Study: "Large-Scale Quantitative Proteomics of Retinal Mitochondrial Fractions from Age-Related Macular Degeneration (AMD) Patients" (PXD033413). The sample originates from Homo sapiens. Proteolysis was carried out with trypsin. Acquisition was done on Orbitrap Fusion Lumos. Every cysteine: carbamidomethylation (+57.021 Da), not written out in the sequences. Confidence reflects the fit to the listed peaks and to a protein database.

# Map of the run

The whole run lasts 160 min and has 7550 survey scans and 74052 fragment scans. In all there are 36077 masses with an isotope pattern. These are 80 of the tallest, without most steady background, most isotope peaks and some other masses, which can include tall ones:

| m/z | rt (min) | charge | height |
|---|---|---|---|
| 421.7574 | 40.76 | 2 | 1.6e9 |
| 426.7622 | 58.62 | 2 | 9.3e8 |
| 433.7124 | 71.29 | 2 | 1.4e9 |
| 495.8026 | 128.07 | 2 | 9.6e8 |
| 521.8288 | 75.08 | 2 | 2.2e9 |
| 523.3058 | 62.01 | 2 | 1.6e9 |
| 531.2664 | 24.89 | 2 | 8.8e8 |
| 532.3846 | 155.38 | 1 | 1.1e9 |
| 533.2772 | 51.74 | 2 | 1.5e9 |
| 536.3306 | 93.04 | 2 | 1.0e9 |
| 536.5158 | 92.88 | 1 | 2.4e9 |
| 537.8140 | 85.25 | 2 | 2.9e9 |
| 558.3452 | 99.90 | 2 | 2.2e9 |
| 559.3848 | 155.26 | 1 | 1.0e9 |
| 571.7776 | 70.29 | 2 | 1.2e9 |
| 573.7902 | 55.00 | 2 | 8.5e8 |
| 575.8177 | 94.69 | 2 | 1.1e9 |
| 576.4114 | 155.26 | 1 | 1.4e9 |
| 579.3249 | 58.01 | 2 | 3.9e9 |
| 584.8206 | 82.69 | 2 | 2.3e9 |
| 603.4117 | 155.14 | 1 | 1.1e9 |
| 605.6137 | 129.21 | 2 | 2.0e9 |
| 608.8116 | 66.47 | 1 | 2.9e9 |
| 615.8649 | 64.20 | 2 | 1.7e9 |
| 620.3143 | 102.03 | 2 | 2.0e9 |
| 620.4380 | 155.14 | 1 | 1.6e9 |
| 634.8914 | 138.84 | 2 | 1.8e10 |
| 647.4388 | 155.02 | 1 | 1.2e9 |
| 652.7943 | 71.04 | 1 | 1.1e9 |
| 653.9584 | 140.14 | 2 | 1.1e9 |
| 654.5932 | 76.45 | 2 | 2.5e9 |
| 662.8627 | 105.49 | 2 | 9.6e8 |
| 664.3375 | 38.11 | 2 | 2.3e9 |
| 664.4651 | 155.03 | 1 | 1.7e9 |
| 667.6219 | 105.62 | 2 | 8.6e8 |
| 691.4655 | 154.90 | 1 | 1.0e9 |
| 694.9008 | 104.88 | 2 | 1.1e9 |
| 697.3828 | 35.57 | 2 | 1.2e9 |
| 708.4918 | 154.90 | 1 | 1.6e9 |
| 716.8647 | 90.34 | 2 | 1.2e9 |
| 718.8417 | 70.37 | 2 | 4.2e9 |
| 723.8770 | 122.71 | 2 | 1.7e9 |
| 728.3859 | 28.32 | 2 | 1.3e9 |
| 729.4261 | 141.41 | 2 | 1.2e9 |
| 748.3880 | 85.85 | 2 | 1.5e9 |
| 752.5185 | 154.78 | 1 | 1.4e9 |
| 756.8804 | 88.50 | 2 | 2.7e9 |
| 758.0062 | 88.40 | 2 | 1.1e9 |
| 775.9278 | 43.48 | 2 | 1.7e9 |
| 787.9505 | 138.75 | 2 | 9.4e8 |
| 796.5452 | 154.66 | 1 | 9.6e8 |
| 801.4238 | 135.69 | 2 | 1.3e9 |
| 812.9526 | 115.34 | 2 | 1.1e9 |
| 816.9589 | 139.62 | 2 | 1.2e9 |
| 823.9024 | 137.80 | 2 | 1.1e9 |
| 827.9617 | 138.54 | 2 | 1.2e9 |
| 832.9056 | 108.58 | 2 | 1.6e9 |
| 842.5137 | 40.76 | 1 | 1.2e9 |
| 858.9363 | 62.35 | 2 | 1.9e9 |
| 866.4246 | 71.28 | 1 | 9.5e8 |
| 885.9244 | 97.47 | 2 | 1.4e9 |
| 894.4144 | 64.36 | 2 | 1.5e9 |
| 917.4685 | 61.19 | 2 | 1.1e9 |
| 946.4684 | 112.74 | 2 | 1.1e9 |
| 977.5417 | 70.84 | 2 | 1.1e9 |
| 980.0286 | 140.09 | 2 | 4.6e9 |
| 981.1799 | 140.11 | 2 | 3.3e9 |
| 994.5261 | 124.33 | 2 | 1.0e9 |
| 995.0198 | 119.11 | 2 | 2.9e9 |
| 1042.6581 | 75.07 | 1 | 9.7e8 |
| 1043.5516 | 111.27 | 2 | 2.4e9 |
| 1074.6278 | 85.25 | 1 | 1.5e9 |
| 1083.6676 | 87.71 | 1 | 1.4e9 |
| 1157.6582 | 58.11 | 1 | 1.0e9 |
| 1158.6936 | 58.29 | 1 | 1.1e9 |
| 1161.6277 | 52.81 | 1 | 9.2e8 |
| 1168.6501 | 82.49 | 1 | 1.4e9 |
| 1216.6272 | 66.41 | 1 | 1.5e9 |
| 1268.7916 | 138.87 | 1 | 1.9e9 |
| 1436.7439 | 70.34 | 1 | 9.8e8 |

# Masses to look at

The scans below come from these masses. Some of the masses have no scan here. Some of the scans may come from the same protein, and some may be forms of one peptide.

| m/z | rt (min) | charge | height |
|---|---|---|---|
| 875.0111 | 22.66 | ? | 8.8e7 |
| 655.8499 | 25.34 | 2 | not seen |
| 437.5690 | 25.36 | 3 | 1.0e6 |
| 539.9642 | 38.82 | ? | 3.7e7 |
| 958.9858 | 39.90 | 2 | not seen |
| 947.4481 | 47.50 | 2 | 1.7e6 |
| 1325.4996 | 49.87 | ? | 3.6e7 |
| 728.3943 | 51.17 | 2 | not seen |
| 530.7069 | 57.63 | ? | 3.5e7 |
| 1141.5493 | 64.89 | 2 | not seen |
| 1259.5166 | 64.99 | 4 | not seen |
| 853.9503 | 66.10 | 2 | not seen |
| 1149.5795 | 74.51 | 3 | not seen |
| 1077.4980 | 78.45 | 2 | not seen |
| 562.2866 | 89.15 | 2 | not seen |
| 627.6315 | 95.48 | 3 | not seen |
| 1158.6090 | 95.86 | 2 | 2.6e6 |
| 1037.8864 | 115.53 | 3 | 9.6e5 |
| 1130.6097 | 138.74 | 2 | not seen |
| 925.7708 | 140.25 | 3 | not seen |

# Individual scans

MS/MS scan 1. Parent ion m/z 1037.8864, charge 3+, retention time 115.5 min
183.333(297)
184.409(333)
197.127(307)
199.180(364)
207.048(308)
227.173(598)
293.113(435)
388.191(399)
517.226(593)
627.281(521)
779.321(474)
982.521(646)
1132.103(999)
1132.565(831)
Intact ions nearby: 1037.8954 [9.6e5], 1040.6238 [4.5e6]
Putative peptide: IIMYSIQPQHSHLVIQQLLGHLDANSR (confidence 60%) or other (confidence 40%)
Source protein: Protein EFR3 homolog B (EFR3B, Q9Y2G0), if the peptide is right
Assignments:
| m/z | ion |
|---|---|
| 199.180 | a2 |
| 227.173 | b2 |
| 982.521 | y9 |
| 1132.103 | y20++ |

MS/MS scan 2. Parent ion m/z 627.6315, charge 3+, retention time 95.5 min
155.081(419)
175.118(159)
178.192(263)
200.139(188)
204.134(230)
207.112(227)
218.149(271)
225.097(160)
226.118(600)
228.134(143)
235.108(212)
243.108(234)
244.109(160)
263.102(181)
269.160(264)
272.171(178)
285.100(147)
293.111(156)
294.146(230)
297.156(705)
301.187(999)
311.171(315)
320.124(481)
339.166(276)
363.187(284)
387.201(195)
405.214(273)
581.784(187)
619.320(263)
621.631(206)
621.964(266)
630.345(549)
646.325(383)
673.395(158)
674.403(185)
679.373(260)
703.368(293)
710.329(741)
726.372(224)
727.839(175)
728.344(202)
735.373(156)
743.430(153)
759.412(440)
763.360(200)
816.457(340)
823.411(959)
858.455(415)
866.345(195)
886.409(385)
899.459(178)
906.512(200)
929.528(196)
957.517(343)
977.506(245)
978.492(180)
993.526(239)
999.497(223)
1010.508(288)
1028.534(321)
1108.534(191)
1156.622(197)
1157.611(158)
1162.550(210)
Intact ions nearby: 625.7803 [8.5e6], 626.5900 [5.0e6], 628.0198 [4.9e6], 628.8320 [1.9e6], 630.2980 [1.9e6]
Putative peptide: QNIAYEYLCHLEEAK (confidence 99%)
Source protein: Ras GTPase-activating-like protein IQGAP2 (IQGAP2, Q13576)
Assignments:
| m/z | ion |
|---|---|
| 200.139 | y2-H2O |
| 218.149 | y2 |
| 225.097 | b2-H2O |
| 243.108 | b2 |
| 339.166 | b3-NH3 |
| 581.784 | y9++ |
| 621.631 | parent-H2O+++ |
| 621.964 | parent-NH3+++ |
| 726.372 | y6 |
| 727.839 | y11++ |
| 728.344 | y11++ M+1 |
| 763.360 | y12++ |
| 886.409 | y7 |
| 999.497 | y8 |
| 1162.550 | y9 |
Likely interfering peptide: FDGILGM[Oxidation]AYPR (2+, m/z 628.31): y1 175.118, b2 263.102, y2 272.171, b3 320.124, y6 710.329, y7 823.411, y9 993.526

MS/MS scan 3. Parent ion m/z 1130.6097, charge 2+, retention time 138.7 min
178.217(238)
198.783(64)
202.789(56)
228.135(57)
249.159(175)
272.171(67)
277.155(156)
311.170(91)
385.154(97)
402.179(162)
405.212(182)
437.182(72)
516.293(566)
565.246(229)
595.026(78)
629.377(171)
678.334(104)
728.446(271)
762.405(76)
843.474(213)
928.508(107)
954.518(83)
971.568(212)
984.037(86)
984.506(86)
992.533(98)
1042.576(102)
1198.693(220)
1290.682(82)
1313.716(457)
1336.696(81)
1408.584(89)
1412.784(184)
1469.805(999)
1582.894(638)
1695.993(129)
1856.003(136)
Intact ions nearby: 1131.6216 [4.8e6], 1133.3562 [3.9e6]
Putative peptide: YLQCILGVDNIKDVIPFPR (confidence 99%)
Source protein: Asparaginyl-tRNA synthetase (NARS2, Q96I59)
Assignments:
| m/z | ion |
|---|---|
| 228.135 | NI internal |
| 249.159 | a2 |
| 272.171 | y2 |
| 277.155 | b2 |
| 402.179 | LQC internal |
| 405.212 | b3 |
| 516.293 | y4 |
| 565.246 | b4 |
| 629.377 | y5 |
| 678.334 | b5 |
| 728.446 | y6 |
| 843.474 | y7 |
| 928.508 | y16++ |
| 971.568 | y8 |
| 984.037 | y17-NH3++ |
| 992.533 | y17++ |
| 1198.693 | y10 |
| 1313.716 | y11 |
| 1412.784 | y12 |
| 1469.805 | y13 |
| 1582.894 | y14 |
| 1695.993 | y15 |
| 1856.003 | y16 |

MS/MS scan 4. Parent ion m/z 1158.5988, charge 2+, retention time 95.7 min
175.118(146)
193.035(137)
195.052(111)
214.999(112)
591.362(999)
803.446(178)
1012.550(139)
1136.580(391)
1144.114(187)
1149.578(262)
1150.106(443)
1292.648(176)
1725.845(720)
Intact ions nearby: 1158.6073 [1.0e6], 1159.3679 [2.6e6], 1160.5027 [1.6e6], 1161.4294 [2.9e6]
Putative peptide: TSSPAQGAEASVSALRPDLGFVR (confidence 60%) or other (confidence 40%)
Source protein: Plasmolipin (PLLP, Q9Y342), if the peptide is right
Assignments:
| m/z | ion |
|---|---|
| 175.118 | y1 |
| 591.362 | y5 |
| 803.446 | y7 |
| 1012.550 | y20-NH3++ |
| 1149.578 | parent-H2O++ |
| 1150.106 | parent-NH3++ |
| 1725.845 | b18 |

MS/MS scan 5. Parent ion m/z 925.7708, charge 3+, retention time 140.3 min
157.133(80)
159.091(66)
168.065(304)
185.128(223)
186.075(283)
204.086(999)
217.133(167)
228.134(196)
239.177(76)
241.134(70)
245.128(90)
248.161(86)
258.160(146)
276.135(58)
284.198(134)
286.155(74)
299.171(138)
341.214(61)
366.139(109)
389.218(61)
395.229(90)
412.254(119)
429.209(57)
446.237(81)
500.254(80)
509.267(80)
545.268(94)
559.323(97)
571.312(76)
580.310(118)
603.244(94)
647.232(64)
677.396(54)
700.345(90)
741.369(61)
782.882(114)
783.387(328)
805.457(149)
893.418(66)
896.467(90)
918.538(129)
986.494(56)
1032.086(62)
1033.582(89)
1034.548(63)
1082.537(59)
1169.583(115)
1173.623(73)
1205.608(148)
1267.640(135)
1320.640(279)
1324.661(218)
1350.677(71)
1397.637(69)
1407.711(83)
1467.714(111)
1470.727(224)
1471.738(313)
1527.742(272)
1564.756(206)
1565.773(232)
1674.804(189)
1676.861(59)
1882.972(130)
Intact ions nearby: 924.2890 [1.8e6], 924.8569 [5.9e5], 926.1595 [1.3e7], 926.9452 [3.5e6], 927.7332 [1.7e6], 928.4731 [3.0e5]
Putative peptide: no reliable match

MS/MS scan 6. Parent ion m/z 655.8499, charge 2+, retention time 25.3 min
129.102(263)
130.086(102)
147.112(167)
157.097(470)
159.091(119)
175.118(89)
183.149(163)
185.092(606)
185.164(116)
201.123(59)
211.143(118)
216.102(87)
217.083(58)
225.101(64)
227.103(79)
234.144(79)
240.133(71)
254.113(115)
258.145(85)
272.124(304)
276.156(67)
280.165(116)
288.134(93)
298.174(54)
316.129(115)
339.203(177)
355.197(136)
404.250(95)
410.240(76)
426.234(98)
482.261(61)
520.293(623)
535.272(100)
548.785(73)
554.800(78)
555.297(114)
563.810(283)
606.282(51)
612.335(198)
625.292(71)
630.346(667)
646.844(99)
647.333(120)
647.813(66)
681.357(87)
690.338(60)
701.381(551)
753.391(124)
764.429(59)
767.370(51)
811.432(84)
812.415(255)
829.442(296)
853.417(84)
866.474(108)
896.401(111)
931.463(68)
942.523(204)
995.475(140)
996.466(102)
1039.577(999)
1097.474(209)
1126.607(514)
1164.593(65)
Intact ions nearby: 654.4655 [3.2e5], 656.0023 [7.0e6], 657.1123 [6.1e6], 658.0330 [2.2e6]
Putative peptide: SPSPLQAPEKEK (confidence 99%)
Source protein: Protein EFR3 homolog B (EFR3B, Q9Y2G0)
Assignments:
| m/z | ion |
|---|---|
| 129.102 | y1-H2O |
| 130.086 | y1-NH3 |
| 147.112 | y1 |
| 157.097 | a2 |
| 183.149 | PL-CO internal |
| 185.092 | b2 |
| 211.143 | PL internal |
| 227.103 | PE internal |
| 254.113 | b3-H2O |
| 258.145 | y2-H2O |
| 272.124 | b3 |
| 276.156 | y2 |
| 280.165 | SPL-H2O internal |
| 298.174 | SPL internal |
| 339.203 | PLQ internal |
| 355.197 | PEK internal |
| 404.250 | y3 |
| 410.240 | PLQA internal |
| 426.234 | SPLQ internal |
| 482.261 | b5 |
| 520.293 | y9++ |
| 554.800 | y10-H2O++ |
| 555.297 | y10-NH3++ |
| 563.810 | y10++ |
| 612.335 | y11++ |
| 630.346 | y5 |
| 646.844 | parent-H2O++ |
| 647.333 | parent-NH3++ |
| 681.357 | b7 |
| 701.381 | y6 |
| 811.432 | y7-H2O |
| 812.415 | y7-NH3 |
| 829.442 | y7 |
| 942.523 | y8 |
| 1039.577 | y9 |
| 1126.607 | y10 |
| 1164.593 | b11 |

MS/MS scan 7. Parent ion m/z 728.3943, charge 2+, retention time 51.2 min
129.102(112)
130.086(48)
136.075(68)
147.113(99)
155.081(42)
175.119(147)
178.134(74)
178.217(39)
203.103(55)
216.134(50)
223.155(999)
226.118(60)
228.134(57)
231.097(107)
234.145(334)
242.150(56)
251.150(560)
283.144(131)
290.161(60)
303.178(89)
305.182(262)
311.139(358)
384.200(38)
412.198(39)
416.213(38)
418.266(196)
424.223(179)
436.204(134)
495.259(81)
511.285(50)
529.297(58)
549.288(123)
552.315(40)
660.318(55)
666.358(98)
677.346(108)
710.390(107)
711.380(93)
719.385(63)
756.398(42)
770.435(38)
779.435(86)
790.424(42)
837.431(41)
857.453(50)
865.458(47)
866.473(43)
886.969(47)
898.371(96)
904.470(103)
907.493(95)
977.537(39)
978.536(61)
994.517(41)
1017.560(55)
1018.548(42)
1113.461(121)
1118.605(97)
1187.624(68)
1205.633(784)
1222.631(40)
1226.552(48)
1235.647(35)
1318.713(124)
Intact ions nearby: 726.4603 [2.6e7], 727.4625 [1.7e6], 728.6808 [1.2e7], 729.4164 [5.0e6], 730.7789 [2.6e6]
Putative peptide: HISTLNIQLSDSK (confidence 99%)
Source protein: Myosin-11 (MYH11, P35749)
Assignments:
| m/z | ion |
|---|---|
| 129.102 | y1-H2O |
| 130.086 | y1-NH3 |
| 147.113 | y1 |
| 216.134 | y2-H2O |
| 223.155 | a2 |
| 228.134 | LN internal |
| 234.145 | y2 |
| 242.150 | IQ internal |
| 251.150 | b2 |
| 416.213 | STLN internal |
| 436.204 | y4 |
| 549.288 | y5 |
| 552.315 | b5 |
| 660.318 | y6-NH3 |
| 666.358 | b6 |
| 677.346 | y6 |
| 719.385 | parent-H2O++ |
| 779.435 | b7 |
| 790.424 | y7 |
| 904.470 | y8 |
| 907.493 | b8 |
| 1017.560 | y9 |
| 1118.605 | y10 |
| 1187.624 | y11-H2O |
| 1205.633 | y11 |
| 1222.631 | b11 |
| 1318.713 | y12 |

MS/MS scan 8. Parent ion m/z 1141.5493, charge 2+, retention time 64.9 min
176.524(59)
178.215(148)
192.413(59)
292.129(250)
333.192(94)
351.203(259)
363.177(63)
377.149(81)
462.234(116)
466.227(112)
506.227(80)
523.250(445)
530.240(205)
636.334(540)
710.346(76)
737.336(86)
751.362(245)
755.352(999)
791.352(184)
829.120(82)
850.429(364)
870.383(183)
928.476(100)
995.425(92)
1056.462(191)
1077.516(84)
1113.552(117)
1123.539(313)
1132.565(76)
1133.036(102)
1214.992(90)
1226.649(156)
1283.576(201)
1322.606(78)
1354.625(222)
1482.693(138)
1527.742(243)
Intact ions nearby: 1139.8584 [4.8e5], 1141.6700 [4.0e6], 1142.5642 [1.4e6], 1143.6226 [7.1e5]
Putative peptide: KTVNDELQANIWDPQHMDK (confidence 99%)
Source protein: Protein EFR3 homolog B (EFR3B, Q9Y2G0)
Assignments:
| m/z | ion |
|---|---|
| 363.177 | PQH internal |
| 530.240 | y4 |
| 737.336 | y6-H2O |
| 755.352 | y6 |
| 870.383 | y7 |
| 928.476 | b8 |
| 1056.462 | y8 |
| 1077.516 | y18++ |
| 1113.552 | b10 |
| 1133.036 | parent-NH3++ |
| 1226.649 | b11 |
| 1283.576 | y10 |
| 1354.625 | y11 |
| 1482.693 | y12 |
| 1527.742 | b13 |

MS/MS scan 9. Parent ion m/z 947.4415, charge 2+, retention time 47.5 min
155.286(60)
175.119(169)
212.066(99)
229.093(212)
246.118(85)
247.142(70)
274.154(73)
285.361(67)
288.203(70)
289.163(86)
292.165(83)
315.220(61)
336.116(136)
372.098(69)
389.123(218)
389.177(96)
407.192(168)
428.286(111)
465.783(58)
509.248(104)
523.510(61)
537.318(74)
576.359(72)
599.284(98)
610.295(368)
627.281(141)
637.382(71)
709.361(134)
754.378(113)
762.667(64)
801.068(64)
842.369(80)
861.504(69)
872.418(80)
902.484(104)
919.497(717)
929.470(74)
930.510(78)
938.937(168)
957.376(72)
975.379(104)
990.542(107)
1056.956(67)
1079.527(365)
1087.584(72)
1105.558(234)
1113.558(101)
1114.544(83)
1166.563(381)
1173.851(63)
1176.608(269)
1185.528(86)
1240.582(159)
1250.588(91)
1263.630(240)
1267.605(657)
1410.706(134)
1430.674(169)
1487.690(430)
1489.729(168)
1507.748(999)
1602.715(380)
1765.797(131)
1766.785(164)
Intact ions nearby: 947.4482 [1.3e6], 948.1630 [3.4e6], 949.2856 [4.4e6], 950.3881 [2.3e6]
Putative peptide: KYDGYTSCPLVTGYNR (confidence 99%)
Source protein: Sulfide:quinone oxidoreductase, mitochondrial (SQOR, Q9Y6N5)
Assignments:
| m/z | ion |
|---|---|
| 175.119 | y1 |
| 274.154 | b2-H2O |
| 289.163 | y2 |
| 292.165 | b2 |
| 336.116 | YDG internal |
| 389.177 | b3-H2O |
| 407.192 | b3 |
| 509.248 | y4 |
| 599.284 | a5 |
| 610.295 | y5 |
| 627.281 | b5 |
| 709.361 | y6 |
| 902.484 | y8-NH3 |
| 919.497 | y8 |
| 938.937 | parent-NH3++ |
| 957.376 | b8-H2O |
| 975.379 | b8 |
| 1079.527 | y9 |
| 1166.563 | y10 |
| 1185.528 | b10 |
| 1250.588 | y11-NH3 |
| 1267.605 | y11 |
| 1430.674 | y12 |
| 1487.690 | y13 |
| 1602.715 | y14 |
| 1765.797 | y15 |
| 1766.785 | y15 M+1 |

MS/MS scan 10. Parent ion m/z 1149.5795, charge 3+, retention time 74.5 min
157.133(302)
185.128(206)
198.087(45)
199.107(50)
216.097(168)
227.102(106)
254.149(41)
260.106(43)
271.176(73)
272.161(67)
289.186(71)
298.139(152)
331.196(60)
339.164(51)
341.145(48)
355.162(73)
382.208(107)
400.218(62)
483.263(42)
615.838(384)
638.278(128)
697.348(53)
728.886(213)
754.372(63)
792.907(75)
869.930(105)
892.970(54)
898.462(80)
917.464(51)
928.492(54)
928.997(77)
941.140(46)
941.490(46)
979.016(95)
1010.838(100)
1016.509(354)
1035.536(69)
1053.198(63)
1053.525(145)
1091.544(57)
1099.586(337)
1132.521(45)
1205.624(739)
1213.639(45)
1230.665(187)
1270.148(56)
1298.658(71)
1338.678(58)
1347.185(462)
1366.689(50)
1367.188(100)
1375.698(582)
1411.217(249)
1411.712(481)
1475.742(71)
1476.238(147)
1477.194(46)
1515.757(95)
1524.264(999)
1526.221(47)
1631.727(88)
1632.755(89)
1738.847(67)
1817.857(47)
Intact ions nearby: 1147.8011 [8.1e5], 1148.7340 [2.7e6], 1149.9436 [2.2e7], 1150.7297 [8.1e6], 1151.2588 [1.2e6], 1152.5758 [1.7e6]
Putative peptide: ALSQPEAGPGEPDQLTASLQPEPPAPARPSAGGPR (confidence 99%)
Source protein: E3 ubiquitin-protein ligase AMFR (AMFR, Q9UKV5)
Assignments:
| m/z | ion |
|---|---|
| 157.133 | a2 |
| 185.128 | b2 |
| 198.087 | SQ-H2O internal |
| 199.107 | PE-CO internal |
| 216.097 | SQ internal |
| 227.102 | PE internal |
| 254.149 | b3-H2O |
| 272.161 | b3 |
| 298.139 | PEA internal |
| 341.145 | PDQ internal |
| 355.162 | QPE internal |
| 382.208 | b4-H2O |
| 400.218 | b4 |
| 483.263 | y10++ |
| 615.838 | y13++ |
| 697.348 | b7 |
| 728.886 | y15++ |
| 754.372 | b8 |
| 792.907 | y16++ |
| 892.970 | y18++ |
| 928.492 | y19++ |
| 928.997 | y19++ M+1 |
| 979.016 | y20++ |
| 1099.586 | y22++ |
| 1205.624 | y24++ |
| 1213.639 | y13-NH3 |
| 1230.665 | y13 |
| 1270.148 | y25++ |
| 1298.658 | y26++ |
| 1338.678 | y27-NH3++ |
| 1347.185 | y27++ |
| 1366.689 | y28-H2O++ |
| 1367.188 | y28-NH3++ |
| 1375.698 | y28++ |
| 1411.217 | y29++ |
| 1411.712 | y29++ M+1 |
| 1475.742 | y30++ |
| 1476.238 | y30++ M+1 |
| 1515.757 | y31-NH3++ |
| 1524.264 | y31++ |

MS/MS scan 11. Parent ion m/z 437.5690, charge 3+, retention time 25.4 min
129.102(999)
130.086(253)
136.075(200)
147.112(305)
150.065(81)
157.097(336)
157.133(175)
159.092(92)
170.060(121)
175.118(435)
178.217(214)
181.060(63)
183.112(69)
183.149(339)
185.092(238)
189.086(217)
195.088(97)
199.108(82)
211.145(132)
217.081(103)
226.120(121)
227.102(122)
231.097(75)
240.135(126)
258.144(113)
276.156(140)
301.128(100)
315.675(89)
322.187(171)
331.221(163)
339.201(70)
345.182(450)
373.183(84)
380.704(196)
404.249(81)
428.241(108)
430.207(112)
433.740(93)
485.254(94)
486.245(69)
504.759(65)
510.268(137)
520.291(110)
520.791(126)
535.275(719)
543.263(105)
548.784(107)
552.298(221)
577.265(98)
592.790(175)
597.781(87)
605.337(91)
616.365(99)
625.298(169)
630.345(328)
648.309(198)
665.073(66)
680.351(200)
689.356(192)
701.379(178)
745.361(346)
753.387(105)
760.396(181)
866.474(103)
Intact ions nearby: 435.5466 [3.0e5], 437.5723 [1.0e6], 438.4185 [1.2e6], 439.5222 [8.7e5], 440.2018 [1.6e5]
Same neutral mass as scan 6, at another charge and at about the same time. Recurring here: scan 6's b2, y1, y2, y3, y5, y6 and y9++.
Putative peptide: SPSPLQAPEKEK (confidence 99%)
Source protein: Protein EFR3 homolog B (EFR3B, Q9Y2G0)
Assignments:
| m/z | ion |
|---|---|
| 129.102 | y1-H2O |
| 130.086 | y1-NH3 |
| 147.112 | y1 |
| 157.097 | a2 |
| 185.092 | b2 |
| 258.144 | y2-H2O |
| 276.156 | y2 |
| 315.675 | y5++ |
| 339.201 | PLQ internal |
| 404.249 | y3 |
| 520.291 | y9++ |
| 520.791 | y9++ M+1 |
| 630.345 | y5 |
| 701.379 | y6 |
| 760.396 | b8-H2O |

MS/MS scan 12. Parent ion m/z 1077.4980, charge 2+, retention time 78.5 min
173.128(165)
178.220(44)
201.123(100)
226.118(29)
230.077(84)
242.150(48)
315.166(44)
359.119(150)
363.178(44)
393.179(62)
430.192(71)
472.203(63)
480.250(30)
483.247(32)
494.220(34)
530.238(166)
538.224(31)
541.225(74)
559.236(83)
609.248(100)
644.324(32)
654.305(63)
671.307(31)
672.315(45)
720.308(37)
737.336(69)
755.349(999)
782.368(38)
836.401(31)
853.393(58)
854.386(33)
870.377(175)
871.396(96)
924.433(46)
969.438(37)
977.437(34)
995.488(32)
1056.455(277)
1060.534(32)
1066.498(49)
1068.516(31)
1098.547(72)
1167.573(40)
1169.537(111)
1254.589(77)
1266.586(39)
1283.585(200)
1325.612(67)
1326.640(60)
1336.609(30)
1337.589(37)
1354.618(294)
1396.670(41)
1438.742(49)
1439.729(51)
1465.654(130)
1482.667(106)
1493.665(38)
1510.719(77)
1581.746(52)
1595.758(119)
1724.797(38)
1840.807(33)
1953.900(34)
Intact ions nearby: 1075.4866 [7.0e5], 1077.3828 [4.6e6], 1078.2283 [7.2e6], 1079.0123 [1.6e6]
Against scan 8, the neutral mass is about 128.10 Da lighter. The peaks in common include scan 8's y4, y6, y7, y8, y10, y11 and y12. Moved by the same mass: scan 8's b11 to 1098.547 (b10 here).
Putative peptide: TVNDELQANIWDPQHMDK (confidence 99%)
Source protein: Protein EFR3 homolog B (EFR3B, Q9Y2G0)
Assignments:
| m/z | ion |
|---|---|
| 173.128 | a2 |
| 201.123 | b2 |
| 226.118 | PQ internal |
| 230.077 | ND internal |
| 242.150 | LQ internal |
| 315.166 | b3 |
| 359.119 | NDE internal |
| 363.178 | PQH internal |
| 393.179 | y3 |
| 430.192 | b4 |
| 472.203 | NDEL internal |
| 494.220 | PQHM internal |
| 530.238 | y4 |
| 541.225 | b5-H2O |
| 559.236 | b5 |
| 609.248 | PQHMD internal |
| 644.324 | a6 |
| 654.305 | b6-H2O |
| 672.315 | b6 |
| 737.336 | y6-H2O |
| 755.349 | y6 |
| 782.368 | b7-H2O |
| 854.386 | b8-NH3 |
| 870.377 | y7 |
| 977.437 | y16++ |
| 1056.455 | y8 |
| 1098.547 | b10 |
| 1169.537 | y9 |
| 1283.585 | y10 |
| 1336.609 | y11-H2O |
| 1337.589 | y11-NH3 |
| 1354.618 | y11 |
| 1465.654 | y12-NH3 |
| 1482.667 | y12 |
| 1595.758 | y13 |
| 1724.797 | y14 |

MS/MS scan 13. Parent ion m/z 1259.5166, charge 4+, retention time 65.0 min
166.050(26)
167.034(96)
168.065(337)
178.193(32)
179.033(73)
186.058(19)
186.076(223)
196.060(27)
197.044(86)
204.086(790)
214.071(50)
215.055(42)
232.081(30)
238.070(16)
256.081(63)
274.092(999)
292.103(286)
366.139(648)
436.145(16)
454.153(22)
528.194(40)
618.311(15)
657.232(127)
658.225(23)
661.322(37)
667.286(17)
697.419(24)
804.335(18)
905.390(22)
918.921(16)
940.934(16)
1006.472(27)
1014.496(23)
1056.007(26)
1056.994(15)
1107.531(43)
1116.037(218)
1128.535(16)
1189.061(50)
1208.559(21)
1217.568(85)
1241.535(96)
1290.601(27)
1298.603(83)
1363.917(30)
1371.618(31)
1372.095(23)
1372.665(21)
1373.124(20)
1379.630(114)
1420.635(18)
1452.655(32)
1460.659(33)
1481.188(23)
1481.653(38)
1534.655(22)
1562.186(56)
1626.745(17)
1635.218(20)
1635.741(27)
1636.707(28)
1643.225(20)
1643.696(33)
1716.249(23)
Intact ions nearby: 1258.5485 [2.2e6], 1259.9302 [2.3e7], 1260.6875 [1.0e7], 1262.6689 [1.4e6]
Putative peptide: VASVININPN[Glycan:HexNAc5Hex6Fuc1NeuAc3]TTHSTGSCR (confidence 90%)
Source protein: Lysosome-associated membrane glycoprotein 2 (LAMP2, P13473)
Assignments:
| m/z | ion |
|---|---|
| 168.065 | ox HexNAc-2H2O |
| 186.076 | ox HexNAc-H2O |
| 204.086 | ox HexNAc |
| 274.092 | ox NeuAc-H2O |
| 292.103 | ox NeuAc |
| 366.139 | ox HexHexNAc |
| 528.194 | ox Hex2HexNAc |
| 657.232 | ox HexHexNAcNeuAc |
| 667.286 | y6 |
| 697.419 | b7 |
| 804.335 | y7 |
| 905.390 | y8 |
| 918.921 | b18-NH3++ |
| 1014.496 | Y0++ |
| 1116.037 | Y1++ |
| 1189.061 | Y1+Fuc++ |
| 1217.568 | Y2++ |
| 1290.601 | Y2+Fuc++ |
| 1298.603 | Y3++ |
| 1379.630 | Y4++ |
| 1460.659 | Y5++ |

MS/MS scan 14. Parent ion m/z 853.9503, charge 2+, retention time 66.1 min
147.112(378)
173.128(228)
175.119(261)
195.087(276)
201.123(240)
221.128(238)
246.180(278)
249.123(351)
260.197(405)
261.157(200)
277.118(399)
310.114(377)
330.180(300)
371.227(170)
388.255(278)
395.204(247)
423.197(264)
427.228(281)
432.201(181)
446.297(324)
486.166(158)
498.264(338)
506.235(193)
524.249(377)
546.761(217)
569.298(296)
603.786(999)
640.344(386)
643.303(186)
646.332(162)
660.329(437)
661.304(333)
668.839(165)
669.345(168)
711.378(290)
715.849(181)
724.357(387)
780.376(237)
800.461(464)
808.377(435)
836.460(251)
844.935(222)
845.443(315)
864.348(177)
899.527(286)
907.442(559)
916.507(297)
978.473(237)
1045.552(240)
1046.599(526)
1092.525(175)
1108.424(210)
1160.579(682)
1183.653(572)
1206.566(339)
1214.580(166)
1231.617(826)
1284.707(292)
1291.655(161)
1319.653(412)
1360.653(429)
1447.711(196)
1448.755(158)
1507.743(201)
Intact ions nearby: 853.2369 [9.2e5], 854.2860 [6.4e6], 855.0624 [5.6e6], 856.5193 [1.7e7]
Putative peptide: HGDLTHFVANNLQLK (confidence 99%)
Source protein: BLOC-1-related complex subunit 6 (BORCS6, Q96GS4)
Assignments:
| m/z | ion |
|---|---|
| 147.112 | y1 |
| 195.087 | b2 |
| 260.197 | y2 |
| 310.114 | b3 |
| 371.227 | y3-NH3 |
| 388.255 | y3 |
| 395.204 | a4 |
| 423.197 | b4 |
| 506.235 | b5-H2O |
| 524.249 | b5 |
| 546.761 | b10++ |
| 603.786 | b11++ |
| 643.303 | b6-H2O |
| 660.329 | b12++ |
| 661.304 | b6 |
| 715.849 | b13-NH3++ |
| 724.357 | b13++ |
| 780.376 | a7 |
| 800.461 | y7 |
| 808.377 | b7 |
| 844.935 | parent-H2O++ |
| 845.443 | parent-NH3++ |
| 899.527 | y8 |
| 907.442 | b8 |
| 978.473 | b9 |
| 1046.599 | y9 |
| 1092.525 | b10 |
| 1183.653 | y10 |
| 1206.566 | b11 |
| 1284.707 | y11 |
| 1291.655 | a12 |
| 1319.653 | b12 |
| 1447.711 | b13 |
Likely interfering peptide: VTFEADENENITVVK (2+, m/z 854.42): b2 201.123, y2 246.180, y4 446.297, y8 916.507, y9 1045.552, y10 1160.579, y11 1231.617, y12 1360.653

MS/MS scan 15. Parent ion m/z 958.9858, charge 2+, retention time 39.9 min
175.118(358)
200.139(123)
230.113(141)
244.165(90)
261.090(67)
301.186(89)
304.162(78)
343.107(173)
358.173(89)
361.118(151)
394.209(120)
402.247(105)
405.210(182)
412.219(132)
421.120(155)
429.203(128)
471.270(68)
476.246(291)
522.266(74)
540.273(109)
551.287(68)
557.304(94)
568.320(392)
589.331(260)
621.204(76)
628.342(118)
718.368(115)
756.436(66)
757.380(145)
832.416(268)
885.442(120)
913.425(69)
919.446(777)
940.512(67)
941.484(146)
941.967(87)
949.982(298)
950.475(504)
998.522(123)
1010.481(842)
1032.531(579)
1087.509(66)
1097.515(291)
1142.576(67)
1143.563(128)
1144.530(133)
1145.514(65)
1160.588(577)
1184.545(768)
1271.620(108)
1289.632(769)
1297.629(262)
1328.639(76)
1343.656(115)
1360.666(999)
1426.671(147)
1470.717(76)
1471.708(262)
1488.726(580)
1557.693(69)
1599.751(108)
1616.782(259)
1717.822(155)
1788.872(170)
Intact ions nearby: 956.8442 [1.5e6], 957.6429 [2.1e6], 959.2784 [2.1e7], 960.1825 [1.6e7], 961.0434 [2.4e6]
Putative peptide: KATQQAEQLSNELATER (confidence 99%)
Source protein: Myosin-11 (MYH11, P35749)
Assignments:
| m/z | ion |
|---|---|
| 175.118 | y1 |
| 200.139 | b2 |
| 230.113 | TQ internal |
| 301.186 | b3 |
| 304.162 | y2 |
| 358.173 | TQQ internal |
| 405.210 | y3 |
| 412.219 | b4-NH3 |
| 476.246 | y4 |
| 540.273 | b5-NH3 |
| 557.304 | b5 |
| 589.331 | y5 |
| 628.342 | b6 |
| 718.368 | y6 |
| 757.380 | b7 |
| 832.416 | y7 |
| 885.442 | b8 |
| 919.446 | y8 |
| 949.982 | parent-H2O++ |
| 950.475 | parent-NH3++ |
| 998.522 | b9 |
| 1032.531 | y9 |
| 1142.576 | y10-H2O |
| 1143.563 | y10-NH3 |
| 1160.588 | y10 |
| 1271.620 | y11-H2O |
| 1289.632 | y11 |
| 1328.639 | b12 |
| 1360.666 | y12 |
| 1470.717 | y13-H2O |
| 1471.708 | y13-NH3 |
| 1488.726 | y13 |
| 1599.751 | y14-NH3 |
| 1616.782 | y14 |
| 1717.822 | y15 |
| 1788.872 | y16 |
Likely interfering peptide: EACMEISSPGCQPPAQR (2+, m/z 959.41): b3 361.118, y5 568.320, b5 621.204, y8 913.425, y9 1010.481, y10 1097.515, y11 1184.545, y12 1297.629, y13 1426.671

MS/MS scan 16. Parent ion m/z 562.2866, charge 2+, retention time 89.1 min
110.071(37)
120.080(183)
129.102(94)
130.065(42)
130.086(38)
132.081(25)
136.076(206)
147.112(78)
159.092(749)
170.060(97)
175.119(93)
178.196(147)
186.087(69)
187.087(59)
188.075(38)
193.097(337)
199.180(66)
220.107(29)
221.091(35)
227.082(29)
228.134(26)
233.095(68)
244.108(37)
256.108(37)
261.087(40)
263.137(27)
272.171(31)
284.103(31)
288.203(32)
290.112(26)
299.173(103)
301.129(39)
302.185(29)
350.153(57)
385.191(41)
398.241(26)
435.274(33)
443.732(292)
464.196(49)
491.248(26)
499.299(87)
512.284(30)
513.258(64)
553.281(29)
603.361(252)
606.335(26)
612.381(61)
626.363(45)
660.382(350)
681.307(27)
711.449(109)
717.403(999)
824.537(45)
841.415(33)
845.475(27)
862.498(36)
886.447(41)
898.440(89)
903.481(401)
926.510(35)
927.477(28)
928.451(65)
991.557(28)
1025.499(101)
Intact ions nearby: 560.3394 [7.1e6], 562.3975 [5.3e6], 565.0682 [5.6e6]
Putative peptide: GYWGGPAFLR (confidence 99%)
Source protein: Sulfide:quinone oxidoreductase, mitochondrial (SQOR, Q9Y6N5)
Assignments:
| m/z | ion |
|---|---|
| 120.080 | imm F |
| 136.076 | imm Y |
| 159.092 | imm W |
| 175.119 | y1 |
| 193.097 | a2 |
| 221.091 | b2 |
| 244.108 | WG internal |
| 288.203 | y2 |
| 301.129 | WGG internal |
| 302.185 | y5++ |
| 350.153 | YW internal |
| 435.274 | y3 |
| 443.732 | y8-NH3++ |
| 464.196 | b4 |
| 553.281 | parent-H2O++ |
| 603.361 | y5 |
| 660.382 | y6 |
| 717.403 | y7 |
| 886.447 | y8-NH3 |
| 903.481 | y8 |

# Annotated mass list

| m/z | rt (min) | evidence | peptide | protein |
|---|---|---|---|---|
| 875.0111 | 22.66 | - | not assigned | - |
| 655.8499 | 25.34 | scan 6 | SPSPLQAPEKEK | EFR3B |
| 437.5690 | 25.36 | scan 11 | SPSPLQAPEKEK | EFR3B |
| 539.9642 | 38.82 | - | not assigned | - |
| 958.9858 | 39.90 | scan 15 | KATQQAEQLSNELATER | MYH11 |
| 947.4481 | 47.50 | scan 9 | KYDGYTSCPLVTGYNR | SQOR |
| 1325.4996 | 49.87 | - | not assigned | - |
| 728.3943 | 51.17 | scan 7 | HISTLNIQLSDSK | MYH11 |
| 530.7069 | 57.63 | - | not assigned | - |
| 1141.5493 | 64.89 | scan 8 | KTVNDELQANIWDPQHMDK | EFR3B |
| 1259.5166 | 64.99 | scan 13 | VASVININPN[Glycan:HexNAc5Hex6Fuc1NeuAc3]TTHSTGSCR | LAMP2 |
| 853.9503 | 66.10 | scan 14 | HGDLTHFVANNLQLK | BORCS6 |
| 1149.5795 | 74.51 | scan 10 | ALSQPEAGPGEPDQLTASLQPEPPAPARPSAGGPR | AMFR |
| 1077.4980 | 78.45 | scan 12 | TVNDELQANIWDPQHMDK | EFR3B |
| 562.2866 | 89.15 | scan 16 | GYWGGPAFLR | SQOR |
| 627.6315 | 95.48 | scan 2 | QNIAYEYLCHLEEAK | IQGAP2 |
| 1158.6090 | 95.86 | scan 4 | TSSPAQGAEASVSALRPDLGFVR (uncertain) | PLLP, if the peptide is right |
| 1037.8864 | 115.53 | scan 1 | IIMYSIQPQHSHLVIQQLLGHLDANSR (uncertain) | EFR3B, if the peptide is right |
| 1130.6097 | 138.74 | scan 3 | YLQCILGVDNIKDVIPFPR | NARS2 |
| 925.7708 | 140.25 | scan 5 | not assigned | - |

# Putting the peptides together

- Scans 6, 8, 11 and 12: 3 peptides of Protein EFR3 homolog B (EFR3B, Q9Y2G0). These scans cover residues 177-195 and 214-225 of its 817 residues. Scan 1 may belong here too.
- Scans 7 and 15: 2 peptides of Myosin-11 (MYH11, P35749). These scans cover residues 1365-1377 and 1761-1777 of its 1972 residues.
- Scans 9 and 16: 2 peptides of Sulfide:quinone oxidoreductase, mitochondrial (SQOR, Q9Y6N5). These scans cover residues 372-387 and 433-442 of its 450 residues.